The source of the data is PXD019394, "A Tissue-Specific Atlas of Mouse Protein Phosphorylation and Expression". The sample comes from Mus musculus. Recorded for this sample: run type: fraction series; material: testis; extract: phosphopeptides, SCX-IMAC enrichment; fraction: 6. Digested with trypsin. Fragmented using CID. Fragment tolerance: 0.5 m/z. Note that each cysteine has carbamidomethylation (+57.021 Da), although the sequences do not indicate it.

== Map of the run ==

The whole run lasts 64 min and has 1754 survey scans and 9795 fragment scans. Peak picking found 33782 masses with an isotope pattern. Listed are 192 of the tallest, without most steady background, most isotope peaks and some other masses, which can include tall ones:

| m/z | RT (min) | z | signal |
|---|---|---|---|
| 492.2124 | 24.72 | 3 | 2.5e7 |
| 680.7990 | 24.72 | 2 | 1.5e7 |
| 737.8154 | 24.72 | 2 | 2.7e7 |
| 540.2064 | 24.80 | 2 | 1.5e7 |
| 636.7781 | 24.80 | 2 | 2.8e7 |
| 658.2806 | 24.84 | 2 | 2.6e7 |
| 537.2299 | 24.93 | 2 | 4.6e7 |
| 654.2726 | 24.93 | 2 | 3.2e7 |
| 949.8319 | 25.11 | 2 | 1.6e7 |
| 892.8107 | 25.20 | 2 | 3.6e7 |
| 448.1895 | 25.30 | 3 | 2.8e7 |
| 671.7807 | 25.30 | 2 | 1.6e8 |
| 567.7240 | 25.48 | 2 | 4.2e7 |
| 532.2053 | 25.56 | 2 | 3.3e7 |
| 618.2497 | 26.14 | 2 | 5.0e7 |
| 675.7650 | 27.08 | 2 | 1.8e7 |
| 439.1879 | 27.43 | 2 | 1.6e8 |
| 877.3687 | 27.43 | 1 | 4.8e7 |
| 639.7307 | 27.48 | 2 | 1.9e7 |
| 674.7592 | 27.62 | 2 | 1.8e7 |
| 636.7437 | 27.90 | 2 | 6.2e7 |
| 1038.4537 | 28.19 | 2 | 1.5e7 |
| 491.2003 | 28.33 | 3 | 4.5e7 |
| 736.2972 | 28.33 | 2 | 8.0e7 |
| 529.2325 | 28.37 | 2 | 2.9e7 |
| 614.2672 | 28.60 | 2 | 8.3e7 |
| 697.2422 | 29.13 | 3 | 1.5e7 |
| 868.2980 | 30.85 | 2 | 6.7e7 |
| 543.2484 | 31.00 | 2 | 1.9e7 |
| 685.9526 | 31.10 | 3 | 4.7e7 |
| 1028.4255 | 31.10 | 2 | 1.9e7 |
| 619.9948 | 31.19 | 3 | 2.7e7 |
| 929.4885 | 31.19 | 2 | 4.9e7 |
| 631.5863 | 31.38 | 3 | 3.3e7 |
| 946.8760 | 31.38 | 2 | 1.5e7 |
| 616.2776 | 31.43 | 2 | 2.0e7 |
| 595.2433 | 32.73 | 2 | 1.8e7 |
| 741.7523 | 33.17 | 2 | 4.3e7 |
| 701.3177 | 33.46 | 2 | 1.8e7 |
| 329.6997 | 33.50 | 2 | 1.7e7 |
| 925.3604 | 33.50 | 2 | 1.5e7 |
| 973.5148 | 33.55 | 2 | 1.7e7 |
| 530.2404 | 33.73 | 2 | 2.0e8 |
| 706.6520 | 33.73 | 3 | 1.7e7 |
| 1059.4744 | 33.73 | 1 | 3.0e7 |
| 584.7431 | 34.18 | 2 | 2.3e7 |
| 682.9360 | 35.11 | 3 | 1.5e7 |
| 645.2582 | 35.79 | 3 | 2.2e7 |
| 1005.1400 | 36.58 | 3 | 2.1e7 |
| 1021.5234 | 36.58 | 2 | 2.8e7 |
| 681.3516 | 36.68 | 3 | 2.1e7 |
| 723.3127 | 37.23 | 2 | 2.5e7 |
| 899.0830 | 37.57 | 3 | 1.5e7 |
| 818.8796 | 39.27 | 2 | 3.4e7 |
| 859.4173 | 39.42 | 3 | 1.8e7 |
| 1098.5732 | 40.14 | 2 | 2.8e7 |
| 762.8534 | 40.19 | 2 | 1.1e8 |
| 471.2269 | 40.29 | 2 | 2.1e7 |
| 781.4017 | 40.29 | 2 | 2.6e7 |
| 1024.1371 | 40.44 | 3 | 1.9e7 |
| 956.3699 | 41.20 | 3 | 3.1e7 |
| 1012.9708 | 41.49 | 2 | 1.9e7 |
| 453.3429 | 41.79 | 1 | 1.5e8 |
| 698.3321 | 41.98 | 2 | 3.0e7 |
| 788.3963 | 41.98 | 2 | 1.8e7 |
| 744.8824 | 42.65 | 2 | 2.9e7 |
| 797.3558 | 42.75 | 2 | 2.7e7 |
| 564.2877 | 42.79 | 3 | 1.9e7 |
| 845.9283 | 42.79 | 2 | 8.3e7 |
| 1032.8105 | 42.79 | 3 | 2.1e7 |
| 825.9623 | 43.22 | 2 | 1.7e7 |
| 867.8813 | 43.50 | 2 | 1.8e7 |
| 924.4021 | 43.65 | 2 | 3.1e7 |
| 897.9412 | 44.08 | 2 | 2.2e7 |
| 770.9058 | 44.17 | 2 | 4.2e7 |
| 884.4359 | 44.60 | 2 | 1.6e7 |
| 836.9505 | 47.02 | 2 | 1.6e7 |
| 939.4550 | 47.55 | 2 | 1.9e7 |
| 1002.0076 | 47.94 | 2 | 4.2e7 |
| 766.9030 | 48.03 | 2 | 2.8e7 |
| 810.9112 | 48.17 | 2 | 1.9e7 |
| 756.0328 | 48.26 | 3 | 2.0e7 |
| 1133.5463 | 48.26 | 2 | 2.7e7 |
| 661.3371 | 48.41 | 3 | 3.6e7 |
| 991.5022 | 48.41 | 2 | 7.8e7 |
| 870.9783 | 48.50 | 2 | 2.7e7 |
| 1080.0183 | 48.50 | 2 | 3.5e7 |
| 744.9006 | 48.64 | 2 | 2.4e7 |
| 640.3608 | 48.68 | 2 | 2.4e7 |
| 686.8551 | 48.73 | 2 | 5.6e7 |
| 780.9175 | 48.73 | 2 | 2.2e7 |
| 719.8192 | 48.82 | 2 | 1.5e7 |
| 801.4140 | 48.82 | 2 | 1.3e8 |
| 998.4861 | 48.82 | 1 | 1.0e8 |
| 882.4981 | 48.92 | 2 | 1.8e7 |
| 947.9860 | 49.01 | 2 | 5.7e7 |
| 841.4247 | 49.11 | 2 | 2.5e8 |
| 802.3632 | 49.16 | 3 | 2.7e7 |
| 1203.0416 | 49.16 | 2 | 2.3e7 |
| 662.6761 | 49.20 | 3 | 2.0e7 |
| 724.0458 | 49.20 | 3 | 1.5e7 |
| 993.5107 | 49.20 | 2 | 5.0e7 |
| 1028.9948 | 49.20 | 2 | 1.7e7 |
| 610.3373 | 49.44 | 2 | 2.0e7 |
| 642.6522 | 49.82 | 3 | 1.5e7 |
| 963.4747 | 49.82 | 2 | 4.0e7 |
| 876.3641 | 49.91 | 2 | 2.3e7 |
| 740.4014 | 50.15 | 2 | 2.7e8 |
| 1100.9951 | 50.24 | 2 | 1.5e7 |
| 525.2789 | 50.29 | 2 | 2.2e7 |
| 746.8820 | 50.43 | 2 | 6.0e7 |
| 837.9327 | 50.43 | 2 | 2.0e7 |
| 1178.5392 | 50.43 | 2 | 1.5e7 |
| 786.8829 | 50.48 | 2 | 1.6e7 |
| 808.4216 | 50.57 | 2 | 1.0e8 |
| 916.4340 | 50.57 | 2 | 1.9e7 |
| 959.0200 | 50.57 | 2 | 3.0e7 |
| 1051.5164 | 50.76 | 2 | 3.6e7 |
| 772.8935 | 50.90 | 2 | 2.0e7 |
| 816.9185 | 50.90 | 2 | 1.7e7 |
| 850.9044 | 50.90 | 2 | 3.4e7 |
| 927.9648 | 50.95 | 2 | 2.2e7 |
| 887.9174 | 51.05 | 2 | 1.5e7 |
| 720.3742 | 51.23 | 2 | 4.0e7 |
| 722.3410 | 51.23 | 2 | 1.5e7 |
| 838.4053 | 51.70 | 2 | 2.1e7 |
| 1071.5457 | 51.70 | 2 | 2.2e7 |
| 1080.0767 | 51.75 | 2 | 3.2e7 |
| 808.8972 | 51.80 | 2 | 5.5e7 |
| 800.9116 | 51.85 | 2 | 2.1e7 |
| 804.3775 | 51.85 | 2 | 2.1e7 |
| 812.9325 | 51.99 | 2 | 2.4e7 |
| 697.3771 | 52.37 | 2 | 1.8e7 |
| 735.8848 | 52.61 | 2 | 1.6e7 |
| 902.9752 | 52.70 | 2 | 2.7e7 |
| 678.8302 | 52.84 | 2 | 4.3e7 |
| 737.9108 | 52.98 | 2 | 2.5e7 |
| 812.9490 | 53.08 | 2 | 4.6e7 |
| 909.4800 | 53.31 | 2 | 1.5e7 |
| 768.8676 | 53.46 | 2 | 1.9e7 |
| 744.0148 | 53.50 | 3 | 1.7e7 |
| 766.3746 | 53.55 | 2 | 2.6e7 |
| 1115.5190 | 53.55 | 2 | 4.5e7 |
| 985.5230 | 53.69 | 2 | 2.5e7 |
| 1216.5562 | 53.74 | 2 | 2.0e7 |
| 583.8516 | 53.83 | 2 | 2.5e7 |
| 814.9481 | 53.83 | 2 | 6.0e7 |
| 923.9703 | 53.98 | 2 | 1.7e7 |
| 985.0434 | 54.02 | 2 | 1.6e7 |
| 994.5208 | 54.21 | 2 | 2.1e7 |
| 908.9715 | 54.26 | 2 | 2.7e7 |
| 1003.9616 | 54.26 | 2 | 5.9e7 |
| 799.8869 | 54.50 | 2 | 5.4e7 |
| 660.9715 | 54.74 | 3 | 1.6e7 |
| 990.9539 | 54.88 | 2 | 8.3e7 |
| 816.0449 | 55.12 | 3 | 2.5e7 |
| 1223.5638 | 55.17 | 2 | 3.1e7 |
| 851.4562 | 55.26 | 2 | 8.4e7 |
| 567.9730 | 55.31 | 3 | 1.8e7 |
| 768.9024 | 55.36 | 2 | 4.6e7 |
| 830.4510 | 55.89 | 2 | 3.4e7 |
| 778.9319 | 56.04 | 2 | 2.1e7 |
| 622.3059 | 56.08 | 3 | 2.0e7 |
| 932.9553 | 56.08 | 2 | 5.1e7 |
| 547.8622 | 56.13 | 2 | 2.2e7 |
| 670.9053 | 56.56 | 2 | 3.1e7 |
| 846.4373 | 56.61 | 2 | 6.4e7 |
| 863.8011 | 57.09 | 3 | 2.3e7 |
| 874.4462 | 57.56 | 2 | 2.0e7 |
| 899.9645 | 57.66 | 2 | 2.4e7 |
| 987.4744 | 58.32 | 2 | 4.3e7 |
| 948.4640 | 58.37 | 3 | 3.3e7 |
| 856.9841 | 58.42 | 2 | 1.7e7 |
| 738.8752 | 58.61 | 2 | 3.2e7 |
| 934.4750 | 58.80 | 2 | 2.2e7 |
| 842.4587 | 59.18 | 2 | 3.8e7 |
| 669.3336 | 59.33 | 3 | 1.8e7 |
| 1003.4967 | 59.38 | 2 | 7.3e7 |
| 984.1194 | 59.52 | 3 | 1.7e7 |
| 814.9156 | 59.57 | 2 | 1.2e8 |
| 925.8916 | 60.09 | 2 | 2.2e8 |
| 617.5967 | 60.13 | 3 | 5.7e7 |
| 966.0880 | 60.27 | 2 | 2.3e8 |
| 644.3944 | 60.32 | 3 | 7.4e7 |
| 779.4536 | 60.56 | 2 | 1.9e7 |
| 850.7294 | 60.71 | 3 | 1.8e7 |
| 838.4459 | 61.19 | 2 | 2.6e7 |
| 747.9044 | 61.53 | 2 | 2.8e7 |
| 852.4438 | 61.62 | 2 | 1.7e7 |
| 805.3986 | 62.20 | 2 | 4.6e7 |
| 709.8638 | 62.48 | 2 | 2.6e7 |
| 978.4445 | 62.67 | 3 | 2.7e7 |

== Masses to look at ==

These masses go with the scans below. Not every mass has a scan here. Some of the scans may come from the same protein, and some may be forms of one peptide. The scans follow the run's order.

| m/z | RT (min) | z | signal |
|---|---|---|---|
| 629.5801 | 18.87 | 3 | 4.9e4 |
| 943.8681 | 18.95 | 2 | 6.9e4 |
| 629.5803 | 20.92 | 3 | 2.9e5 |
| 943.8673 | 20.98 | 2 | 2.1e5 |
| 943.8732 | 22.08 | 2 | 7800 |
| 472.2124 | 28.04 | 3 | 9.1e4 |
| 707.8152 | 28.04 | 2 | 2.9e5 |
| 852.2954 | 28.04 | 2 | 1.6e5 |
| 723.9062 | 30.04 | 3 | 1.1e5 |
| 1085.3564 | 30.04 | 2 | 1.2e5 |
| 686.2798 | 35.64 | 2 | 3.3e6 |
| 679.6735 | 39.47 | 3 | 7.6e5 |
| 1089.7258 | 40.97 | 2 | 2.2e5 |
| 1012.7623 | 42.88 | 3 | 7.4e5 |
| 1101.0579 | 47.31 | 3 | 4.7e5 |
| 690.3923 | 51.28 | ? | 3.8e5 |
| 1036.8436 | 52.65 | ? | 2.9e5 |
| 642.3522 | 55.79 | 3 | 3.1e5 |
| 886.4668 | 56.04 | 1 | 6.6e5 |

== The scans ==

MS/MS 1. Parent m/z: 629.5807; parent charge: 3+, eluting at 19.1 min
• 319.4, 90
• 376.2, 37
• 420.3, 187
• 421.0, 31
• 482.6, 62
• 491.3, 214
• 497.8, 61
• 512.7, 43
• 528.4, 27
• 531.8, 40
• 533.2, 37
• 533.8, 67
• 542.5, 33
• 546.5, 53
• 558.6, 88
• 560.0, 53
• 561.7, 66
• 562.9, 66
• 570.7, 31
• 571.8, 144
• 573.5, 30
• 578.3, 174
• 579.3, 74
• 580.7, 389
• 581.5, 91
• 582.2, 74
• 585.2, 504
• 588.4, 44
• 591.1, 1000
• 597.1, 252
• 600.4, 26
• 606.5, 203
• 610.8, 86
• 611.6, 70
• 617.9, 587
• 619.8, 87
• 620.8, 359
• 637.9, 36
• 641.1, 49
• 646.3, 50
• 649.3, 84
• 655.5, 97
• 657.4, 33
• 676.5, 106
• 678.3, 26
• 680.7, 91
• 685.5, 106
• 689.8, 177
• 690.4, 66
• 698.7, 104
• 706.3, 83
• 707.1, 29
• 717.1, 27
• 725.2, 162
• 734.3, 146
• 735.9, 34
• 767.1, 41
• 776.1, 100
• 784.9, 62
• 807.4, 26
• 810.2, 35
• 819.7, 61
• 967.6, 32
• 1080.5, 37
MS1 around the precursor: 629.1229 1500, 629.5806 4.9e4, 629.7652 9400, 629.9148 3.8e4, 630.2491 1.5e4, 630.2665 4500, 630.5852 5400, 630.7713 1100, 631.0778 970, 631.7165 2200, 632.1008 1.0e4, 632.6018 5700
Putative peptide: SRTGS(+79.97)ES(+79.97)SQTGASATSGR
Probability: 20%
Other possibilities: S(+79.97)RTGSES(+79.97)SQTGASATSGR 20%; SRT(+79.97)GSES(+79.97)SQTGASATSGR 15%; S(+79.97)RTGSESS(+79.97)QTGASATSGR 5%; something else 40%
The site of the modification is ambiguous.
From: Eukaryotic translation initiation factor 4B (Eif4b, Q8BGD9), if the peptide is right
Assignments, taking the likeliest candidate: 319.4 y3, 420.3 y4, 491.3 y5, 542.5 b10-H3PO4 2+, 546.5 y12-H3PO4 2+, 578.3 y6, 579.3 y6 isotope, 591.1 b10 2+, 597.1 precursor-H3PO4 3+, 600.4 b6-H3PO4, 606.5 b12-H3PO4 2+, 610.8 b11-H2O 2+ or y13-H3PO4 2+, 619.8 b11 2+, 649.3 y7, 655.5 b12 2+, 685.5 b14-H3PO4 2+, 706.3 y8, 707.1 y8 isotope, 734.3 b14 2+ or y14-H2O 2+, 735.9 b15-H3PO4 2+, 776.1 b15-H2O 2+, 784.9 b15 2+, 807.4 y9, 1080.5 b9

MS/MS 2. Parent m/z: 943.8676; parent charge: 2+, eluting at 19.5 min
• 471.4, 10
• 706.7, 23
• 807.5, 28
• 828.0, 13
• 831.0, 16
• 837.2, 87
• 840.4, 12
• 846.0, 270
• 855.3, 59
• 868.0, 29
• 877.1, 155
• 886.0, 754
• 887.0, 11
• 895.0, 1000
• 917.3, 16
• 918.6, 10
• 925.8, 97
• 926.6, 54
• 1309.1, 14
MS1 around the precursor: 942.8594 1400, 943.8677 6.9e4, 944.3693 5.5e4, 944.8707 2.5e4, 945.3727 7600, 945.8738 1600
Putative peptide: SRTGS(+79.97)ESS(+79.97)QTGASATSGR
Probability: 15%
Other possibilities: SRTGS(+79.97)ES(+79.97)SQTGASATSGR 10%; S(+79.97)RTGSESS(+79.97)QTGASATSGR 10%; S(+79.97)RTGSES(+79.97)SQTGASATSGR 10%; something else 55%
The site of the modification is ambiguous.
From: Eukaryotic translation initiation factor 4B (Eif4b, Q8BGD9), if the peptide is right
Assignments, taking the likeliest candidate: 471.4 b5-H3PO4, 706.7 y8, 807.5 y9, 895.0 precursor-H3PO4 2+

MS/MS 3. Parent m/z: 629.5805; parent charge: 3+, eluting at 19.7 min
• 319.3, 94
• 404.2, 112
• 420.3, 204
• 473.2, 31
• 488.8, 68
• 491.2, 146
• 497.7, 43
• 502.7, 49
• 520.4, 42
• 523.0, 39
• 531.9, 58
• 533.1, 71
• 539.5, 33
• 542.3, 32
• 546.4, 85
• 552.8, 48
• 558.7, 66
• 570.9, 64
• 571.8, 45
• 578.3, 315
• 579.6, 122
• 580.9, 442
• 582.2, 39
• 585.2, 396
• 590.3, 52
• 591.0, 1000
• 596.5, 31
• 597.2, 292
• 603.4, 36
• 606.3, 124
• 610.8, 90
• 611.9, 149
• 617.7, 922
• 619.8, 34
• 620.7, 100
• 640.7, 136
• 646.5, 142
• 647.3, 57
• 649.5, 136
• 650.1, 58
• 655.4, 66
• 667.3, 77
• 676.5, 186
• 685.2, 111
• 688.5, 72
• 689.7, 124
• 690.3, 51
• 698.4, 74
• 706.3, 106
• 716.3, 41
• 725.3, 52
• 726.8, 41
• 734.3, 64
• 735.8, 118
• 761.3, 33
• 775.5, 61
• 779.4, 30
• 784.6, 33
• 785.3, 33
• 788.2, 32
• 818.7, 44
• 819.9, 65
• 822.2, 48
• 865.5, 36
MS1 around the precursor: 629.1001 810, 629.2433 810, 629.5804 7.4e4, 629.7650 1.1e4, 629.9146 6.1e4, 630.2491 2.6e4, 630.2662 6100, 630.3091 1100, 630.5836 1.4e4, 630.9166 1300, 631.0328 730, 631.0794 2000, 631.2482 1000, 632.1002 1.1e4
Putative peptide: SRTGS(+79.97)ESS(+79.97)QTGASATSGR
Probability: 30%
Other possibilities: SRT(+79.97)GSESS(+79.97)QTGASATSGR 20%; S(+79.97)RTGSESS(+79.97)QTGASATSGR 20%; SRTGSES(+79.97)S(+79.97)QTGASATSGR 10%; something else 20%
The site of the modification is ambiguous.
From: Eukaryotic translation initiation factor 4B (Eif4b, Q8BGD9), if the peptide is right
Assignments, taking the likeliest candidate: 319.3 y3, 404.2 y9 2+, 420.3 y4, 491.2 y5, 542.3 b10-H3PO4 2+, 546.4 y12-H3PO4 2+, 570.9 b11-H3PO4 2+, 578.3 y6, 591.0 b10 2+, 597.2 precursor-H3PO4 3+, 606.3 b12-H3PO4 2+, 610.8 y13-H3PO4 2+ or b11-H2O 2+, 619.8 b11 2+, 649.5 y7, 685.2 b14-H3PO4 2+, 706.3 y8, 735.8 b15-H3PO4 2+, 779.4 b16-H3PO4 2+, 785.3 b7

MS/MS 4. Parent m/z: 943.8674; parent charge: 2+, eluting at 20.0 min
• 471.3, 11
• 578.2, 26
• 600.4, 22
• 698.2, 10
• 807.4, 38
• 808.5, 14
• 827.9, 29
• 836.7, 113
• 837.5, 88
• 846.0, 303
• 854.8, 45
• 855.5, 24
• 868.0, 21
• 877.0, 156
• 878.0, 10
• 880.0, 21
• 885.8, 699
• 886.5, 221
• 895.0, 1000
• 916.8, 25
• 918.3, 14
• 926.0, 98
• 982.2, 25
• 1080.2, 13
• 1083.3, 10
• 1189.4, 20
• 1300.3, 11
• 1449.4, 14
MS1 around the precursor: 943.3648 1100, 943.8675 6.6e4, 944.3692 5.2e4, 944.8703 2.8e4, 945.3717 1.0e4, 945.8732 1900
Putative peptide: SRTGS(+79.97)ESS(+79.97)QTGASATSGR
Probability: 20%
Other possibilities: S(+79.97)RTGSESS(+79.97)QTGASATSGR 15%; SRTGS(+79.97)ES(+79.97)SQTGASATSGR 15%; S(+79.97)RTGSES(+79.97)SQTGASATSGR 15%; something else 35%
The site of the modification is ambiguous.
From: Eukaryotic translation initiation factor 4B (Eif4b, Q8BGD9), if the peptide is right
Assignments, taking the likeliest candidate: 471.3 b5-H3PO4, 578.2 y6, 600.4 b6-H3PO4, 698.2 b6, 807.4 y9, 808.5 y9 isotope, 895.0 precursor-H3PO4 2+, 982.2 b9-H3PO4, 1080.2 b9, 1083.3 b10-H3PO4, 1189.4 y12, 1449.4 b14-H2O

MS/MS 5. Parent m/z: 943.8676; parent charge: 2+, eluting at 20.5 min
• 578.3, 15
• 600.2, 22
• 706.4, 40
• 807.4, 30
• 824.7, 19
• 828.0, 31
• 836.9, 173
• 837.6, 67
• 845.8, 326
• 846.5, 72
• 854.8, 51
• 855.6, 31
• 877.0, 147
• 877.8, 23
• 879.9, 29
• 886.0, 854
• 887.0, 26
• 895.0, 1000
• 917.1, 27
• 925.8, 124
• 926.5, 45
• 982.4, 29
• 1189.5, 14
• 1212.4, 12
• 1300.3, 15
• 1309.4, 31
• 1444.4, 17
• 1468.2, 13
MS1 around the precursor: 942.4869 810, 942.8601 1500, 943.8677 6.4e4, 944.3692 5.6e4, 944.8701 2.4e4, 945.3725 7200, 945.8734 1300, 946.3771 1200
Putative peptide: SRTGS(+79.97)ESS(+79.97)QTGASATSGR
Probability: 25%
Other possibilities: SRTGS(+79.97)ES(+79.97)SQTGASATSGR 15%; S(+79.97)RTGSESS(+79.97)QTGASATSGR 15%; S(+79.97)RTGSES(+79.97)SQTGASATSGR 10%; something else 35%
The site of the modification is ambiguous.
From: Eukaryotic translation initiation factor 4B (Eif4b, Q8BGD9), if the peptide is right
Assignments, taking the likeliest candidate: 578.3 y6, 600.2 b6-H3PO4, 706.4 y8, 807.4 y9, 895.0 precursor-H3PO4 2+, 982.4 b9-H3PO4, 1309.4 b12, 1444.4 y15-H3PO4

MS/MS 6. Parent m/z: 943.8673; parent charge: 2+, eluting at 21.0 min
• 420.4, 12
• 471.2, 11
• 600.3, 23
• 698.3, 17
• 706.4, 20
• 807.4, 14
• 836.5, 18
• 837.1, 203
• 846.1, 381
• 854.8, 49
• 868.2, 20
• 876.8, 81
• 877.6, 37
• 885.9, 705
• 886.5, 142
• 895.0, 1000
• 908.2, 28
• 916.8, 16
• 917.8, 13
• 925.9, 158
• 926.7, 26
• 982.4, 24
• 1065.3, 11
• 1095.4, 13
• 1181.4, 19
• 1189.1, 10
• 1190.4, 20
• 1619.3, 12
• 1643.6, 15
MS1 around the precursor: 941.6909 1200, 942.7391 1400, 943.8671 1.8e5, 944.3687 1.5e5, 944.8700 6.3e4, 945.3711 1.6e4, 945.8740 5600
Putative peptide: SRTGS(+79.97)ESS(+79.97)QTGASATSGR
Probability: 25%
Other possibilities: SRTGS(+79.97)ES(+79.97)SQTGASATSGR 25%; SRT(+79.97)GSESS(+79.97)QTGASATSGR 10%; SRT(+79.97)GSES(+79.97)SQTGASATSGR 10%; something else 30%
The site of the modification is ambiguous.
From: Eukaryotic translation initiation factor 4B (Eif4b, Q8BGD9), if the peptide is right
Assignments, taking the likeliest candidate: 471.2 b5-H3PO4, 600.3 b6-H3PO4, 706.4 y8, 895.0 precursor-H3PO4 2+, 982.4 b9-H3PO4, 1181.4 b10

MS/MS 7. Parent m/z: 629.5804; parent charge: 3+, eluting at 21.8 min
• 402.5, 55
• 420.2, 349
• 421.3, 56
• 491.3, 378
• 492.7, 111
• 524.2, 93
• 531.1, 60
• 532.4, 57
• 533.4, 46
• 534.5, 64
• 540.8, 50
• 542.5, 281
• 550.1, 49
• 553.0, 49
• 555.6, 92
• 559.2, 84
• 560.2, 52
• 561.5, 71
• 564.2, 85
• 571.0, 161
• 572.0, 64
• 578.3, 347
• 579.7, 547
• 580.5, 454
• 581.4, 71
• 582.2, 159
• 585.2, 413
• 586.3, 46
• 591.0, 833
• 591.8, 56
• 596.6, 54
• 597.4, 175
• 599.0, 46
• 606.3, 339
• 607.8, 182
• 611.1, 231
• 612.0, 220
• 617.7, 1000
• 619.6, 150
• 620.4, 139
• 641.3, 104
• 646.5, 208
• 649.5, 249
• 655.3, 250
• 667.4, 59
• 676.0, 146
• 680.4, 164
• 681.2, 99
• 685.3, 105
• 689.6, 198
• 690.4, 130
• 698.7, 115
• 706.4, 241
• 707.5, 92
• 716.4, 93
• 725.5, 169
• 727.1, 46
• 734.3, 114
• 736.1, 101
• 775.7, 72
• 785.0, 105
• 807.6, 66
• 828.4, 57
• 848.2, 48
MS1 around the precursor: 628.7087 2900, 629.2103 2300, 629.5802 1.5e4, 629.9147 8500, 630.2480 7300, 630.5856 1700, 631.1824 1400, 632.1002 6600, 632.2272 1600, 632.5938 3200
Putative peptide: SRTGSES(+79.97)S(+79.97)QTGASATSGR
Probability: 20%
Other possibilities: S(+79.97)RTGSES(+79.97)SQTGASATSGR 15%; SRTGS(+79.97)ES(+79.97)SQTGASATSGR 10%; S(+79.97)RTGSESS(+79.97)QTGASATSGR 10%; something else 45%
The site of the modification is ambiguous.
From: Eukaryotic translation initiation factor 4B (Eif4b, Q8BGD9), if the peptide is right
Assignments, taking the likeliest candidate: 420.2 y4, 421.3 y4 isotope, 491.3 y5, 540.8 b9 2+, 542.5 b10-H3PO4 2+, 578.3 y6, 591.0 b10 2+, 606.3 b12-H3PO4 2+, 655.3 b12 2+, 685.3 b14-H3PO4 2+, 706.4 y8, 707.5 y8 isotope, 734.3 b14 2+ or y14-H2O 2+, 785.0 b15 2+, 828.4 b16 2+

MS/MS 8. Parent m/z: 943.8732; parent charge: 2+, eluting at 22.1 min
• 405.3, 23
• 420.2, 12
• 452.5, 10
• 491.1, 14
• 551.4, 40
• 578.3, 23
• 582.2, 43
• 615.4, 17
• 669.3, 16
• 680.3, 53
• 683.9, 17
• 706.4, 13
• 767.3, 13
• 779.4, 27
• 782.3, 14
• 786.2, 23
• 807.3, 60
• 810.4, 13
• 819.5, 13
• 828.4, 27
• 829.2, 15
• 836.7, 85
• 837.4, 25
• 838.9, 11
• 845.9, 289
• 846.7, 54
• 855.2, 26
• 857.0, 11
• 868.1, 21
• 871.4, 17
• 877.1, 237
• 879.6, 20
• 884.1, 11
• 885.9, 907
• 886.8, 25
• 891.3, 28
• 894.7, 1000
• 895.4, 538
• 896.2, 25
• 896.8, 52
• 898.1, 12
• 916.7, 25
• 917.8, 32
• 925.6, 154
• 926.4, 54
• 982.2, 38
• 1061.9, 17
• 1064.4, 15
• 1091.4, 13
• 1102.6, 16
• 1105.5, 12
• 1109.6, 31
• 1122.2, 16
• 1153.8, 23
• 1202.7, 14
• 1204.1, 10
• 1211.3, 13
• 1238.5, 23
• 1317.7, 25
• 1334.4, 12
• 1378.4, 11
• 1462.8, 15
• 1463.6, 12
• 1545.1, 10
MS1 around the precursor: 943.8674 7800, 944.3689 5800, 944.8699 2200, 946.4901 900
Putative peptide: S(+79.97)RTGS(+79.97)ESSQTGASATSGR
Probability: 65%
Other possibilities: S(+79.97)RT(+79.97)GSESSQTGASATSGR 15%; SRT(+79.97)GS(+79.97)ESSQTGASATSGR 10%
The site of the modification is ambiguous.
From: Eukaryotic translation initiation factor 4B (Eif4b, Q8BGD9)
Assignments, taking the likeliest candidate: 551.4 b5-H3PO4, 578.3 y6, 680.3 b6-H3PO4, 767.3 b7-H3PO4, 779.4 b16-H3PO4 2+, 807.3 y9, 828.4 b16 2+, 837.4 a7, 894.7 precursor-H3PO4 2+, 982.2 b9-H3PO4, 1109.6 y12

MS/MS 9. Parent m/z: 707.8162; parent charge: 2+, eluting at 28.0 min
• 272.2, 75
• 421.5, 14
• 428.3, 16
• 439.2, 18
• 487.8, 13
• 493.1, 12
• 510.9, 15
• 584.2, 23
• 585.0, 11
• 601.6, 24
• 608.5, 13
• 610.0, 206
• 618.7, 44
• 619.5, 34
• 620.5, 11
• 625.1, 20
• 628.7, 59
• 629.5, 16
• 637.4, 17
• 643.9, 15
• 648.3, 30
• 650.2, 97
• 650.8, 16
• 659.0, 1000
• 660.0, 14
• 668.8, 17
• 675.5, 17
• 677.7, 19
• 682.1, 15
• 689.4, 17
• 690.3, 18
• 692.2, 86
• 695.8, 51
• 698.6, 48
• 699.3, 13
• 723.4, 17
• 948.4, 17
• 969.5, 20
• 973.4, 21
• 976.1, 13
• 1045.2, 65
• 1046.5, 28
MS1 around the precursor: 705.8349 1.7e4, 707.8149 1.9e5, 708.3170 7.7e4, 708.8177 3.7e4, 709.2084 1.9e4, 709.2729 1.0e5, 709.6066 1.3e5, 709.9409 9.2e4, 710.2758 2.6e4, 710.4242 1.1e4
Putative peptide: SAAIVNS(+79.97)PRS(+79.97)PR
Probability: 95%
From: DNA-binding protein Rfx5 (Rfx5, Q9JL61)
Assignments: 272.2 y2, 439.2 y3, 628.7 y10 2+, 659.0 precursor-H3PO4 2+, 692.2 y5, 723.4 b7, 973.4 y7

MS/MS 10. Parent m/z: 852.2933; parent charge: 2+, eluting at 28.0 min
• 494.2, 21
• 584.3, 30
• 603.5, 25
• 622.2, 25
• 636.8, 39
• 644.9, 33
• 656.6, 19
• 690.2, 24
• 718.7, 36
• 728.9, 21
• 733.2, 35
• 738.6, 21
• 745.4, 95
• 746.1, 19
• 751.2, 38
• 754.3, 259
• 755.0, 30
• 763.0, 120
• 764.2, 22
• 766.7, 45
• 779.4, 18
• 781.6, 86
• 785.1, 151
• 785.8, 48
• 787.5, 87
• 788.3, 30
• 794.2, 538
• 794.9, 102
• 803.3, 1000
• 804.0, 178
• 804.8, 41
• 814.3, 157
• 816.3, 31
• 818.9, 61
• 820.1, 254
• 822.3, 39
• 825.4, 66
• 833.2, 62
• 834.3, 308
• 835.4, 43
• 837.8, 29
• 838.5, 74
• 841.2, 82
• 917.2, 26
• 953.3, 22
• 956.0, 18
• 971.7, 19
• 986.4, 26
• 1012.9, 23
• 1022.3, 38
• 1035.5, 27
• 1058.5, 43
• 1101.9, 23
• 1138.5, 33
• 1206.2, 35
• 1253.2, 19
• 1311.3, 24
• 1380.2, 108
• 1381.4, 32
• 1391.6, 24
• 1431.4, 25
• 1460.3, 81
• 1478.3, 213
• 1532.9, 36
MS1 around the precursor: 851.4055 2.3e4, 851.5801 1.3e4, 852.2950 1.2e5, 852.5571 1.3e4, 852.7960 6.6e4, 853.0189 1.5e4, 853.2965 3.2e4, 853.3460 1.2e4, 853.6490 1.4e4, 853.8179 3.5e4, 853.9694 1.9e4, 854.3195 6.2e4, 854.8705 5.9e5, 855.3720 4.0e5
Putative peptide: KPSSS(+79.97)DSSDS(+79.97)DFER
Probability: 40%
Other possibilities: KPSSS(+79.97)DSS(+79.97)DSDFER 10%; KPSS(+79.97)SDSSDS(+79.97)DFER 10%; KPS(+79.97)SSDSSDS(+79.97)DFER 10%; something else 30%
The site of the modification is ambiguous.
From: DNA topoisomerase 2-alpha (Top2a, Q01320), if the peptide is right
Assignments, taking the likeliest candidate: 584.3 b6-H3PO4, 733.2 y5, 751.2 b7-H2O, 788.3 y13 2+, 803.3 precursor-H3PO4 2+, 917.2 y7-H2O, 953.3 b9-H2O, 1022.3 y8, 1253.2 b11, 1380.2 y12-H3PO4, 1381.4 y12-H3PO4 isotope, 1391.6 y11, 1431.4 b13-H3PO4, 1460.3 y12-H2O, 1478.3 y12

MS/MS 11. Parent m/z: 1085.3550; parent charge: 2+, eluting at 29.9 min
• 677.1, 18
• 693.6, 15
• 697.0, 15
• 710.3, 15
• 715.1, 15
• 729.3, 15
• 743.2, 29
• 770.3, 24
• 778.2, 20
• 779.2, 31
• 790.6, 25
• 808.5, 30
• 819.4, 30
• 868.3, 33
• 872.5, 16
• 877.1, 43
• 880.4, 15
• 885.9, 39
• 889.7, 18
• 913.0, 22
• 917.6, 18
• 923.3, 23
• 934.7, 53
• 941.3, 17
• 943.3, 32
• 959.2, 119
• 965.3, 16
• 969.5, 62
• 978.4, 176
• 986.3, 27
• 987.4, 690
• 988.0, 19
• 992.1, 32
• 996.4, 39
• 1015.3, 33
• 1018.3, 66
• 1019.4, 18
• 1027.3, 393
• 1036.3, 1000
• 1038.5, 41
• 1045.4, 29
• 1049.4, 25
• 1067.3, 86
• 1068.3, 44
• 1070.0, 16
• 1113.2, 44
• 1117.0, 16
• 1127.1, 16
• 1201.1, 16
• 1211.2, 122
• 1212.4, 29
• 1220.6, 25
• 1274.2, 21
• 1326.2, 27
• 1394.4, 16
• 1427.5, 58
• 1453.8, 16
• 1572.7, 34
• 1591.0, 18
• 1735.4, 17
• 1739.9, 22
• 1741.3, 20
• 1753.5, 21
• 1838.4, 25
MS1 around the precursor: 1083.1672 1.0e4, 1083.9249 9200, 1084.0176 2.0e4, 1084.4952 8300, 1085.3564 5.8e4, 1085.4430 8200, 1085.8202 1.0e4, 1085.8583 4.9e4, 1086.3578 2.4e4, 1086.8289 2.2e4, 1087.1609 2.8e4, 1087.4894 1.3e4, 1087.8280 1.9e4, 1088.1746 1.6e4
Putative peptide: GEDDYYTDGEES(+79.97)S(+79.97)DDGKK
Probability: 99%
From: Cilia- and flagella-associated protein 97 (Cfap97, Q6ZPR1)
Assignments: 743.2 b6, 877.1 y14 2+, 885.9 y15-H3PO4 2+, 934.7 y15 2+, 943.3 y16-H3PO4 2+, 959.2 b8, 992.1 y16 2+, 1036.3 precursor-H3PO4 2+, 1113.2 y10-H3PO4, 1211.2 y10, 1274.2 b11, 1326.2 y11, 1427.5 y12, 1753.5 y14, 1838.4 b15

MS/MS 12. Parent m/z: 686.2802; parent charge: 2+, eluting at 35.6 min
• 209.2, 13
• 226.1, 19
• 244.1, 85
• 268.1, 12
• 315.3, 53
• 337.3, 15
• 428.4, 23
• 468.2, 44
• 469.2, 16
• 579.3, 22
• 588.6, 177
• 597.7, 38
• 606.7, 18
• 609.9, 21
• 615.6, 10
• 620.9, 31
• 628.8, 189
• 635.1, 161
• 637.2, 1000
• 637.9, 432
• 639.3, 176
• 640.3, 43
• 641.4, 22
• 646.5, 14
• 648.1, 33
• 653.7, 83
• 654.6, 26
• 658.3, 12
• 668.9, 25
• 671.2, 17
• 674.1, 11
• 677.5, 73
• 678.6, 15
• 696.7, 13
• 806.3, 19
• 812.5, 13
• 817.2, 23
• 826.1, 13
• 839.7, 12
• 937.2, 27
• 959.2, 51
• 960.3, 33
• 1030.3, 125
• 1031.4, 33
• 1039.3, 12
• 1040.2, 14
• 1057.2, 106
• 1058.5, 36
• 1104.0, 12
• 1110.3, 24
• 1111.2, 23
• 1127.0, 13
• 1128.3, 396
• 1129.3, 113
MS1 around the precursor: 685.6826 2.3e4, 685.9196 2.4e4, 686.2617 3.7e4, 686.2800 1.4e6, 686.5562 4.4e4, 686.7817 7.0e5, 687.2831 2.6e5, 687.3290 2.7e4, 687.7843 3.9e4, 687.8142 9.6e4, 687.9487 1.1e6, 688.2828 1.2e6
Putative peptide: (-17.03)-QRS(+79.97)MS(+79.97)PNLAPK
Probability: 99%
From: Pre-mRNA cleavage complex 2 protein Pcf11 (Pcf11, G3X9Z4)
Assignments: 244.1 y2, 315.3 y3, 428.4 y4, 468.2 b4-H3PO4, 469.2 b4-H3PO4 isotope, 635.1 b5-H3PO4, 637.2 precursor-H3PO4 2+, 639.3 y6, 640.3 y6 isotope, 937.2 y8, 959.2 b8-H3PO4, 960.3 b8-H3PO4 isotope, 1030.3 b9-H3PO4, 1031.4 b9-H3PO4 isotope, 1057.2 b8, 1110.3 b9-H2O, 1128.3 b9, 1129.3 b9 isotope

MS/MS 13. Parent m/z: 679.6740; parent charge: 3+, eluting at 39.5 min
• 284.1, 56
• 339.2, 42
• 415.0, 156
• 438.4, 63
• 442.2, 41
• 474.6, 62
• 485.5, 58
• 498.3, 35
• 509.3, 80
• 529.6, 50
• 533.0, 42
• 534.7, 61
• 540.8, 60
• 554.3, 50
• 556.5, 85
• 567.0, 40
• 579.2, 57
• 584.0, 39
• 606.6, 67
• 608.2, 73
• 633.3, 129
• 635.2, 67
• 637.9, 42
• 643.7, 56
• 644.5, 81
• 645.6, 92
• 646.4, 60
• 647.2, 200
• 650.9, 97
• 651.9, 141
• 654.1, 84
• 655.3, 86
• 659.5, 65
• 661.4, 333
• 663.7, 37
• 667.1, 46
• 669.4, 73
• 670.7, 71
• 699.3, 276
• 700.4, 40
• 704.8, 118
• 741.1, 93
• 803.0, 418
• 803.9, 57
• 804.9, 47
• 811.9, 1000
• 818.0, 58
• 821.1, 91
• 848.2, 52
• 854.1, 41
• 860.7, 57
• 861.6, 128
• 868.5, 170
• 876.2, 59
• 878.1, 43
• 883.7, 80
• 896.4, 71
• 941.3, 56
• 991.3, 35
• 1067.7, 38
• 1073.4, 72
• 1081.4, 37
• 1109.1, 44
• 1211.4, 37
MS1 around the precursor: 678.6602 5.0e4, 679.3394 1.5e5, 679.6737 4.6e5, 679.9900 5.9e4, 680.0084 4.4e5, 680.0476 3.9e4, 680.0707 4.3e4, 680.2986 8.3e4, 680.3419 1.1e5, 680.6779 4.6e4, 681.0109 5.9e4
Putative peptide: ALVMPPNSQTDPTEPVGGAR
Probability: 55%
Other possibilities: something else 45%
From: Retrotransposon-derived protein PEG10 (Peg10, Q7TN75), if the peptide is right
Assignments: 556.5 y6, 803.0 y16-H2O 2+, 811.9 y16 2+, 883.7 y9

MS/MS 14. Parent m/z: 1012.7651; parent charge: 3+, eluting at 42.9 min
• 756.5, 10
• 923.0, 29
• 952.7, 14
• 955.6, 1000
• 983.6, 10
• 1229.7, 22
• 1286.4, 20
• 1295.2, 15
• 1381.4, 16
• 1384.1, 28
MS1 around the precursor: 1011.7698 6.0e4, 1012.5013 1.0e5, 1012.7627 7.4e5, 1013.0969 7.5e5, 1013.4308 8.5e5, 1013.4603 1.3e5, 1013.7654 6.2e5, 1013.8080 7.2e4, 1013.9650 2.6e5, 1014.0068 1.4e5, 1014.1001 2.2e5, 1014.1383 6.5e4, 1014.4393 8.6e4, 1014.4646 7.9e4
Putative peptide: TAPPVLPTGY(+79.97)DSEEEEESRPMSYDEK
Probability: 15%
Other possibilities: TAPPVLPTGYDSEEEEESRPMS(+79.97)YDEK 10%; TAPPVLPTGYDSEEEEES(+79.97)RPMSYDEK 10%; TAPPVLPT(+79.97)GYDSEEEEESRPMSYDEK 10%; something else 55%
The site of the modification is ambiguous.
From: Bromodomain-containing protein 2 (Brd2, Q7JJ13), if the peptide is right
Assignments, taking the likeliest candidate: 923.0 y15 2+, 955.6 y24 3+, 1229.7 y20 2+, 1286.4 y21 2+, 1384.1 y23 2+

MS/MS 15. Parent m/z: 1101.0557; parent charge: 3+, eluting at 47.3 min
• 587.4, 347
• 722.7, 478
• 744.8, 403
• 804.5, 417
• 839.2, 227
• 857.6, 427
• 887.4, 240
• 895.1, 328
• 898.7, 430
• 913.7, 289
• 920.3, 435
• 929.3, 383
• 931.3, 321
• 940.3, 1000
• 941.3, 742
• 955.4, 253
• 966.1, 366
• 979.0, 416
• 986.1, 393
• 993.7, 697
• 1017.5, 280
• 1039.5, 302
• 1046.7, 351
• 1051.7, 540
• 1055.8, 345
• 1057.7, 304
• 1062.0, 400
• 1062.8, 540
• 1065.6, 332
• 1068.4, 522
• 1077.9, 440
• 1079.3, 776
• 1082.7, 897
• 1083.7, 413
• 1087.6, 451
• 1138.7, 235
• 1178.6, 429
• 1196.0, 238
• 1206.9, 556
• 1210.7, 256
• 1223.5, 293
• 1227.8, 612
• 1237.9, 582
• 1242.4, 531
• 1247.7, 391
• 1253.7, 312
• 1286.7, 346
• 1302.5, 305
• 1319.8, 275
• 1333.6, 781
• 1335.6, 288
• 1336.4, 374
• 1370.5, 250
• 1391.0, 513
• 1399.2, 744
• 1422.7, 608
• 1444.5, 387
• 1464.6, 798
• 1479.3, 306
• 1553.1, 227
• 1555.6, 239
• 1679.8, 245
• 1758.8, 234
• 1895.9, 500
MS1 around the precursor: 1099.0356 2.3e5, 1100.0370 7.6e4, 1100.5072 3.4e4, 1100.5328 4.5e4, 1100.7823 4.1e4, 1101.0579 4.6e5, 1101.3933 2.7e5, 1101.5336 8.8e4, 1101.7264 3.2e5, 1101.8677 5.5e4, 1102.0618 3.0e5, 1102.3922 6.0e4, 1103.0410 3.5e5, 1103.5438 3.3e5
Putative peptide: no peptide assigned

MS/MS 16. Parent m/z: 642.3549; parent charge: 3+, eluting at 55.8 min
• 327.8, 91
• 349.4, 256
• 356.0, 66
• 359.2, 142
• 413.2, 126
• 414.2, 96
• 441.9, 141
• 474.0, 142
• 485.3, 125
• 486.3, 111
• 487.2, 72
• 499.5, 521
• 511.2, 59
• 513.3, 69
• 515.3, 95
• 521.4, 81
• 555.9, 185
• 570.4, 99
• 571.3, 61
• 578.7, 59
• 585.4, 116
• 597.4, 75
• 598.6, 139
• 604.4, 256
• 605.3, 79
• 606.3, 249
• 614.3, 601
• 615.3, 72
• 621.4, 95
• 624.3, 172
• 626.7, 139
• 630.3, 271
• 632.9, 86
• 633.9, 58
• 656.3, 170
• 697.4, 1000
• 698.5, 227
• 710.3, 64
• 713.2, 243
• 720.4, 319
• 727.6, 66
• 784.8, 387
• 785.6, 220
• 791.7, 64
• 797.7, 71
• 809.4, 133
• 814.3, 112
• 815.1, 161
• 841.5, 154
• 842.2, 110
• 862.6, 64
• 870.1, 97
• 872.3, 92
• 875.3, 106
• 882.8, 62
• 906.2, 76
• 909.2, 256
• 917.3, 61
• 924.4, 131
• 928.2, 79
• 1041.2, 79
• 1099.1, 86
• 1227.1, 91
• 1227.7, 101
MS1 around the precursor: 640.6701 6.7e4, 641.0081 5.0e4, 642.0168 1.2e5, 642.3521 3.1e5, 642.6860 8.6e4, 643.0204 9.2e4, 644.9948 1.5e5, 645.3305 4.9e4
Putative peptide: (+43.01)-AELEEVTLDGKPLQALR
Probability: 85%
Other possibilities: something else 15%
From: Apoptotic chromatin condensation inducer in the nucleus (Acin1, Q9JIX8)
Assignments: 349.4 y6 2+, 359.2 y3, 413.2 y7 2+, 441.9 y8 2+, 499.5 y9 2+, 513.3 b9-H2O 2+, 555.9 y10 2+, 604.4 y16 3+, 656.3 y12 2+, 697.4 y6, 698.5 y6 isotope, 720.4 y13 2+ or b13 2+, 784.8 y14 2+, 815.1 b7, 841.5 y15 2+, 906.2 y16 2+

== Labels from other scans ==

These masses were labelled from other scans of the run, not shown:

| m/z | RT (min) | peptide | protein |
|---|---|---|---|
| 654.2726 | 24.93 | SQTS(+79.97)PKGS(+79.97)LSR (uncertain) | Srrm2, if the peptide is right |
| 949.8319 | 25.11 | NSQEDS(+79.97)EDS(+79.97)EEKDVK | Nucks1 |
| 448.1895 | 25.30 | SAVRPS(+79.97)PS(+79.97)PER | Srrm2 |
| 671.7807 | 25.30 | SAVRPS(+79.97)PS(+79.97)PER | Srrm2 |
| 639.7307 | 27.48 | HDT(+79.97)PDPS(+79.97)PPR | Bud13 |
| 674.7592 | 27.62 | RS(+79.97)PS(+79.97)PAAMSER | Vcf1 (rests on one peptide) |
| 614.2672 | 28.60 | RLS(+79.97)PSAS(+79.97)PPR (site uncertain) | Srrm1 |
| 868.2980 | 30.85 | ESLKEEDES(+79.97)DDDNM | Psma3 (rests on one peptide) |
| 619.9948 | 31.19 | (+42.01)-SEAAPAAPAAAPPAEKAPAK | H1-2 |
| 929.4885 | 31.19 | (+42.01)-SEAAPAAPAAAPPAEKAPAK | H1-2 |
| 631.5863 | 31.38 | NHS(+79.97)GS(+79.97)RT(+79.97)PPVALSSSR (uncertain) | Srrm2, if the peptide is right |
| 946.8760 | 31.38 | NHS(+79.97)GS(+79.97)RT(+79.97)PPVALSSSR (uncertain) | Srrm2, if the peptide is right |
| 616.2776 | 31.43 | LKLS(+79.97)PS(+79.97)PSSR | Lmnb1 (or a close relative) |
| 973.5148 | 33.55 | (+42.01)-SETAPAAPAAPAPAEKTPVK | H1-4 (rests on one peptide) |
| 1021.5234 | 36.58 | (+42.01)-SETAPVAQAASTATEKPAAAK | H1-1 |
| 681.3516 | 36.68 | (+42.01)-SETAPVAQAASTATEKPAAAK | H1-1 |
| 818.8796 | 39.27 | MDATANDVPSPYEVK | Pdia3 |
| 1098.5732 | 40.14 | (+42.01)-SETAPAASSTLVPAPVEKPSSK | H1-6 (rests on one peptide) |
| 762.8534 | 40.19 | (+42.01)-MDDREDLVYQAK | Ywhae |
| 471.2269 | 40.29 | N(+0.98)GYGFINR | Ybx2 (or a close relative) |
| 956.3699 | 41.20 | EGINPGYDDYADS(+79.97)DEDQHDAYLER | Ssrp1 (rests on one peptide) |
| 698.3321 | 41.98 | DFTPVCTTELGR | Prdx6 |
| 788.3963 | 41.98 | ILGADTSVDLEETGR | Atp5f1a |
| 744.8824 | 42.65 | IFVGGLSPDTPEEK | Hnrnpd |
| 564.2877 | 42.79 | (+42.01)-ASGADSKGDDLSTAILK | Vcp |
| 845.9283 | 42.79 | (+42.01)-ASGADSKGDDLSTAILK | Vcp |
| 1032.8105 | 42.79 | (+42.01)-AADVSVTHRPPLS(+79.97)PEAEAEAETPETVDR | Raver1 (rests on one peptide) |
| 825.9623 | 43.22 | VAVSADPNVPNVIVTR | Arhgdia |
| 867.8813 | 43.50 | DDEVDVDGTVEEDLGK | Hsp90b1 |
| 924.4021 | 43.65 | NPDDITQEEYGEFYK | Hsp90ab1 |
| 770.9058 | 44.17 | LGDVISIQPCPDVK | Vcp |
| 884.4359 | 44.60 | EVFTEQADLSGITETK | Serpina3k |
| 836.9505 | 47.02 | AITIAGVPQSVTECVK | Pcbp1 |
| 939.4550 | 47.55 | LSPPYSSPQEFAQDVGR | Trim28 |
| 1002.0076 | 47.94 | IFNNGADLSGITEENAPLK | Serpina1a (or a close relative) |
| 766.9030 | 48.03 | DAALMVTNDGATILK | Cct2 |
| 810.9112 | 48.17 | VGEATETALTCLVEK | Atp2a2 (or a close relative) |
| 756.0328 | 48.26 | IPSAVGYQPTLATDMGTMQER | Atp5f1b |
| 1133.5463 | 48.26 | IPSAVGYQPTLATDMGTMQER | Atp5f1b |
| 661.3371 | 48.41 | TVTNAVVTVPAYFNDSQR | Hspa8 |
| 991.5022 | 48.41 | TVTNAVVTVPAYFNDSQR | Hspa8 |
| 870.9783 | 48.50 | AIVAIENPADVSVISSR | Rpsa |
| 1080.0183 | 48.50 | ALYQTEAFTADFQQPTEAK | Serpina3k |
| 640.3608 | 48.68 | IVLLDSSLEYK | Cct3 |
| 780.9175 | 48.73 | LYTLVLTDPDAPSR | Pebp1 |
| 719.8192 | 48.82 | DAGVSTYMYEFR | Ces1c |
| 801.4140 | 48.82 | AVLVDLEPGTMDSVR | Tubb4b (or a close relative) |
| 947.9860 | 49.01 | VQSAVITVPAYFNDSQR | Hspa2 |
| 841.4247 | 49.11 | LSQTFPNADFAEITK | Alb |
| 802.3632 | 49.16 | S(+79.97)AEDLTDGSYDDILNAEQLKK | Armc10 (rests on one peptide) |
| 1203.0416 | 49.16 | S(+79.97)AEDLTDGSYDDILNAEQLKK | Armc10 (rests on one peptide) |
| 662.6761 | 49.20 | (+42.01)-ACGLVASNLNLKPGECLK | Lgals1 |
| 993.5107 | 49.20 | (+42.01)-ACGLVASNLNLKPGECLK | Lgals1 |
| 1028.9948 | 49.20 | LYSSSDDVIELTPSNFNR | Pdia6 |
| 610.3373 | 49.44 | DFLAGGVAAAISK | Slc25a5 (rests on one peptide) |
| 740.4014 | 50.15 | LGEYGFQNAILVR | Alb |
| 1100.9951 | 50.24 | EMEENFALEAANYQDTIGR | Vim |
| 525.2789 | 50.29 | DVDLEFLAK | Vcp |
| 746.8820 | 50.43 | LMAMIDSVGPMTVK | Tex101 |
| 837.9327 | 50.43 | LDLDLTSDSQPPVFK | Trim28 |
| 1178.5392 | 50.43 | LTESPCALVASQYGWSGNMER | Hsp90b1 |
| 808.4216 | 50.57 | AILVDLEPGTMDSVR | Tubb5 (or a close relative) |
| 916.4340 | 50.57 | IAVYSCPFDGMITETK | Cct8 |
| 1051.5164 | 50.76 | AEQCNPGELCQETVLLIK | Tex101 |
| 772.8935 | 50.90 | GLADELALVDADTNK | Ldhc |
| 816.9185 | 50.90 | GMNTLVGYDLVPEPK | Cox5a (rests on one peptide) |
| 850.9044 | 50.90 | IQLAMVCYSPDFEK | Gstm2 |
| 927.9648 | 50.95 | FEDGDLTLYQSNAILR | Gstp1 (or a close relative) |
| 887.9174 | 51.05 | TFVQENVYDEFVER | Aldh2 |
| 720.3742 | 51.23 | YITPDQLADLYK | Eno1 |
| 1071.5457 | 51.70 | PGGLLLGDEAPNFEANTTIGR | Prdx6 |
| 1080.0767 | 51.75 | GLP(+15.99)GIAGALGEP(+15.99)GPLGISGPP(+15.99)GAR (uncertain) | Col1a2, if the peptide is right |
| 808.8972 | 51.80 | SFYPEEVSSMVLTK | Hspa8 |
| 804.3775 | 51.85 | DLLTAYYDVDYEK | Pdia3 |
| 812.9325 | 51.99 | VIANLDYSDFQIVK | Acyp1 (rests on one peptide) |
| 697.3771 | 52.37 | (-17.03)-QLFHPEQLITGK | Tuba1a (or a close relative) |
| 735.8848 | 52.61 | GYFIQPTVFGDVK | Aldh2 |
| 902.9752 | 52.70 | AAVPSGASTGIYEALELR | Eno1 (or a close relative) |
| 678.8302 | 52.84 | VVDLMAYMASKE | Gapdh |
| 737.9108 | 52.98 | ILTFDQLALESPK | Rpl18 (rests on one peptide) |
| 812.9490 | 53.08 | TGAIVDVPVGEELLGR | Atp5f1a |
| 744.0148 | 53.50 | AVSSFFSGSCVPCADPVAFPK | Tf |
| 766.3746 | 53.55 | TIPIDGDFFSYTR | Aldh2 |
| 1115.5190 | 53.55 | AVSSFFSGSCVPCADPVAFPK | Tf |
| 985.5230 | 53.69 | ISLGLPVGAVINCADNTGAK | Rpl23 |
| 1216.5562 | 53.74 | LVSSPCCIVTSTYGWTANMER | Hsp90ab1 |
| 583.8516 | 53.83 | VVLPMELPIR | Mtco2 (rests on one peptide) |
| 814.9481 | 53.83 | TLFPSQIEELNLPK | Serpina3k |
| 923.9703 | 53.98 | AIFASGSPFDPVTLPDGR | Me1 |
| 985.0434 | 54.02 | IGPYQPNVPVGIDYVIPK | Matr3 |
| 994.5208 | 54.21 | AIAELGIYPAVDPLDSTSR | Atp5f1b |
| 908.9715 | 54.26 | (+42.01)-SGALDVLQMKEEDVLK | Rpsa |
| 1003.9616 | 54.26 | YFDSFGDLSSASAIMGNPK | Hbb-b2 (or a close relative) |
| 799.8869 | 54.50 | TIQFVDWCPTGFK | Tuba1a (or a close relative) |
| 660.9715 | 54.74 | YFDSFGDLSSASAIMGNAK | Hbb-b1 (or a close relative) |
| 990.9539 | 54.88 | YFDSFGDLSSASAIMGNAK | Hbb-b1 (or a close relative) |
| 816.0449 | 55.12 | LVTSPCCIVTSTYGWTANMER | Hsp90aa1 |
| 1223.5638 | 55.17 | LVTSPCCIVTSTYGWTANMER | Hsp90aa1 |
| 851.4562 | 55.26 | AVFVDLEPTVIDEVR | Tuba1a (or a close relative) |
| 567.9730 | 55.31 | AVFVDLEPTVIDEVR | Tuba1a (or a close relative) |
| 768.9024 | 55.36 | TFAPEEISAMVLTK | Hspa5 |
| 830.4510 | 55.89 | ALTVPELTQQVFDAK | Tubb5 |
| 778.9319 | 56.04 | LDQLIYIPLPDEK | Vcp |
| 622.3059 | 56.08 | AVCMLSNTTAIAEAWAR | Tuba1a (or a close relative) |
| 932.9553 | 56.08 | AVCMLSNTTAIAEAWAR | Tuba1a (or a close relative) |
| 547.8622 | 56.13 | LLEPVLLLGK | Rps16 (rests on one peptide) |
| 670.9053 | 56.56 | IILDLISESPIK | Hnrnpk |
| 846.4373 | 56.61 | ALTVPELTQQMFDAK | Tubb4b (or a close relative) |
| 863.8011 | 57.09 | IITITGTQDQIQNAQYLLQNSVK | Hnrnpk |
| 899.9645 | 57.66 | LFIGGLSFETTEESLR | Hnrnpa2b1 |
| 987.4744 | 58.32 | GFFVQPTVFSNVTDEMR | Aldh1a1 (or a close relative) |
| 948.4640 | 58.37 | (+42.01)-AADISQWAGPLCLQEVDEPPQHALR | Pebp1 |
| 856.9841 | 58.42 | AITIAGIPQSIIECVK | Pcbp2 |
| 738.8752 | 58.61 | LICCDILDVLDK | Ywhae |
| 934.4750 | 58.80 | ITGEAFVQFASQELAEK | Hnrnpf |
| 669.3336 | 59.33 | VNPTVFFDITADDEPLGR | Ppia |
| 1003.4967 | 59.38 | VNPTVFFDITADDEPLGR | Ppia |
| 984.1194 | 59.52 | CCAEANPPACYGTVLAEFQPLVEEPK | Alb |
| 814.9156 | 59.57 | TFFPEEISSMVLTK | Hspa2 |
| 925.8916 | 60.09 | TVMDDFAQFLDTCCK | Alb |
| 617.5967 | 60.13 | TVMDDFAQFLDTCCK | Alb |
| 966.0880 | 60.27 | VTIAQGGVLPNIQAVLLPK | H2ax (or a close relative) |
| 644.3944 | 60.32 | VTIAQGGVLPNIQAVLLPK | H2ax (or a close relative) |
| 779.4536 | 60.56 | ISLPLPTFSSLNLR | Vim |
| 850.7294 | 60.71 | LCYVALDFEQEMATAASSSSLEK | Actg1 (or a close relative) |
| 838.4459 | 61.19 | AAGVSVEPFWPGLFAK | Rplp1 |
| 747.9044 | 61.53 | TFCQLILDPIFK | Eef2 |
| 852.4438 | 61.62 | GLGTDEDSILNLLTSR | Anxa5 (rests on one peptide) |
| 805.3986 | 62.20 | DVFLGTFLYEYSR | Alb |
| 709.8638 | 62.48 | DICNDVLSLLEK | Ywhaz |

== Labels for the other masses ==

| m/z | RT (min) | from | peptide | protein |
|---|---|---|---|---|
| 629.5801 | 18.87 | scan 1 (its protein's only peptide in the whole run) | SRTGS(+79.97)ES(+79.97)SQTGASATSGR (only a guess) | Eif4b, if the peptide is right (rests on one peptide) |
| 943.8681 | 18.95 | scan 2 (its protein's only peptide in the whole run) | SRTGS(+79.97)ESS(+79.97)QTGASATSGR (only a guess) | Eif4b, if the peptide is right (rests on one peptide) |
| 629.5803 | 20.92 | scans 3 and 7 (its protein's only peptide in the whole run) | SRTGS(+79.97)ESS(+79.97)QTGASATSGR (only a guess) | Eif4b, if the peptide is right (rests on one peptide) |
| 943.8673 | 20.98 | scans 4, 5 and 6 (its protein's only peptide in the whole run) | SRTGS(+79.97)ESS(+79.97)QTGASATSGR (only a guess) | Eif4b, if the peptide is right (rests on one peptide) |
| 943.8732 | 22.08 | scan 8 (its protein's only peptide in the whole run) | S(+79.97)RTGS(+79.97)ESSQTGASATSGR (site uncertain) | Eif4b (rests on one peptide) |
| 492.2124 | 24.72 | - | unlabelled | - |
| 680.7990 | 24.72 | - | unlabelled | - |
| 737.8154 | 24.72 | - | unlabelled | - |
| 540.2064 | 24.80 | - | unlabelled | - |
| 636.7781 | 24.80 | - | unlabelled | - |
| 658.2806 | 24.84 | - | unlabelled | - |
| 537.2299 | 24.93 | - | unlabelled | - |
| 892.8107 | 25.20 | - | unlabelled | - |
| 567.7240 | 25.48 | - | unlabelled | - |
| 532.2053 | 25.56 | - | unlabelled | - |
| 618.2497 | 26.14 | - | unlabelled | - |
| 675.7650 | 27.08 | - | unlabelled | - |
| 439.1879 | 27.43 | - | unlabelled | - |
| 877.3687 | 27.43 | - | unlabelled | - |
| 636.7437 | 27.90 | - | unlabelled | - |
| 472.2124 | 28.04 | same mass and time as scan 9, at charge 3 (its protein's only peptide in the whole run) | SAAIVNS(+79.97)PRS(+79.97)PR | Rfx5 (rests on one peptide) |
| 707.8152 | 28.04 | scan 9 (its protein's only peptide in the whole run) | SAAIVNS(+79.97)PRS(+79.97)PR | Rfx5 (rests on one peptide) |
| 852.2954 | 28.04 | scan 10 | KPSSS(+79.97)DSSDS(+79.97)DFER (only a guess) | Top2a, if the peptide is right |
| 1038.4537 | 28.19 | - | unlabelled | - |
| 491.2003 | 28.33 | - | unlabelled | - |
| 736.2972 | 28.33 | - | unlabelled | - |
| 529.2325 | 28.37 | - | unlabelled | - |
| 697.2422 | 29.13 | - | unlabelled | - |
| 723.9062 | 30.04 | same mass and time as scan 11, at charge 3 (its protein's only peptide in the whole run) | GEDDYYTDGEES(+79.97)S(+79.97)DDGKK | Cfap97 (rests on one peptide) |
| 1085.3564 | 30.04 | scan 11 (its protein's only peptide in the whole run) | GEDDYYTDGEES(+79.97)S(+79.97)DDGKK | Cfap97 (rests on one peptide) |
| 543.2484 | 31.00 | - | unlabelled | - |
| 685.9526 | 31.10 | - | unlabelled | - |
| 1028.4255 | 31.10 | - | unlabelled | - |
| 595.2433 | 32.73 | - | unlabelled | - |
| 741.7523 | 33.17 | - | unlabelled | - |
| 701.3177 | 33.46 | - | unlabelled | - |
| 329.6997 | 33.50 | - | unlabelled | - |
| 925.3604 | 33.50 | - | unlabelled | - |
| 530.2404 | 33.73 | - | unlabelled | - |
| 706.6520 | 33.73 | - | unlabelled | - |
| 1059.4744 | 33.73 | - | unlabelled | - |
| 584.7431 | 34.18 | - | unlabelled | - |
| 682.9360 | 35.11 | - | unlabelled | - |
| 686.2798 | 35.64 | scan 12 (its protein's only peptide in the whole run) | (-17.03)-QRS(+79.97)MS(+79.97)PNLAPK | Pcf11 (rests on one peptide) |
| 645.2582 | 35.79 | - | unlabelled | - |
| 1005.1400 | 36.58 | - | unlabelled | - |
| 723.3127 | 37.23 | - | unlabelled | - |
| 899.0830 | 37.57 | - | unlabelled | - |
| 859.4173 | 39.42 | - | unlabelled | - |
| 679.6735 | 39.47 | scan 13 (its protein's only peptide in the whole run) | ALVMPPNSQTDPTEPVGGAR (uncertain) | Peg10, if the peptide is right (rests on one peptide) |
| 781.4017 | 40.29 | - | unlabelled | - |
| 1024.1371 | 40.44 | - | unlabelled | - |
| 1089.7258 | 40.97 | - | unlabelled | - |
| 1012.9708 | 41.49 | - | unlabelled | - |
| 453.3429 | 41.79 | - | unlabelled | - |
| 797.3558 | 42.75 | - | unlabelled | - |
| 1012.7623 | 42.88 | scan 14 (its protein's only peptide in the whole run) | TAPPVLPTGY(+79.97)DSEEEEESRPMSYDEK (only a guess) | Brd2, if the peptide is right (rests on one peptide) |
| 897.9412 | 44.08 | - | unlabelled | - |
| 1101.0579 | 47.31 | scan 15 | unlabelled | - |
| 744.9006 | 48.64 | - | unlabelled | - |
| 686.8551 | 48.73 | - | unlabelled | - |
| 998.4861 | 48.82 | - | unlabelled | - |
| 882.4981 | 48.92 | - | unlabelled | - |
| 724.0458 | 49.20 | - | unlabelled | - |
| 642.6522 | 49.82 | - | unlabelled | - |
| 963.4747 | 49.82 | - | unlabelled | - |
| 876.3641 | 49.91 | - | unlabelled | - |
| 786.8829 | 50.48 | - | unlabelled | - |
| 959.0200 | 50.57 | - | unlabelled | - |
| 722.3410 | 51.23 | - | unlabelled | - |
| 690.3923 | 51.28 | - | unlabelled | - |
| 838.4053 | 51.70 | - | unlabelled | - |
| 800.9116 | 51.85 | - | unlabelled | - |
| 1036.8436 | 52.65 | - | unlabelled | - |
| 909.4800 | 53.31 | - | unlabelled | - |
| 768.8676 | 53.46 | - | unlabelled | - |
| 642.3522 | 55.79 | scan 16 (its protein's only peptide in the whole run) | (+43.01)-AELEEVTLDGKPLQALR | Acin1 (rests on one peptide) |
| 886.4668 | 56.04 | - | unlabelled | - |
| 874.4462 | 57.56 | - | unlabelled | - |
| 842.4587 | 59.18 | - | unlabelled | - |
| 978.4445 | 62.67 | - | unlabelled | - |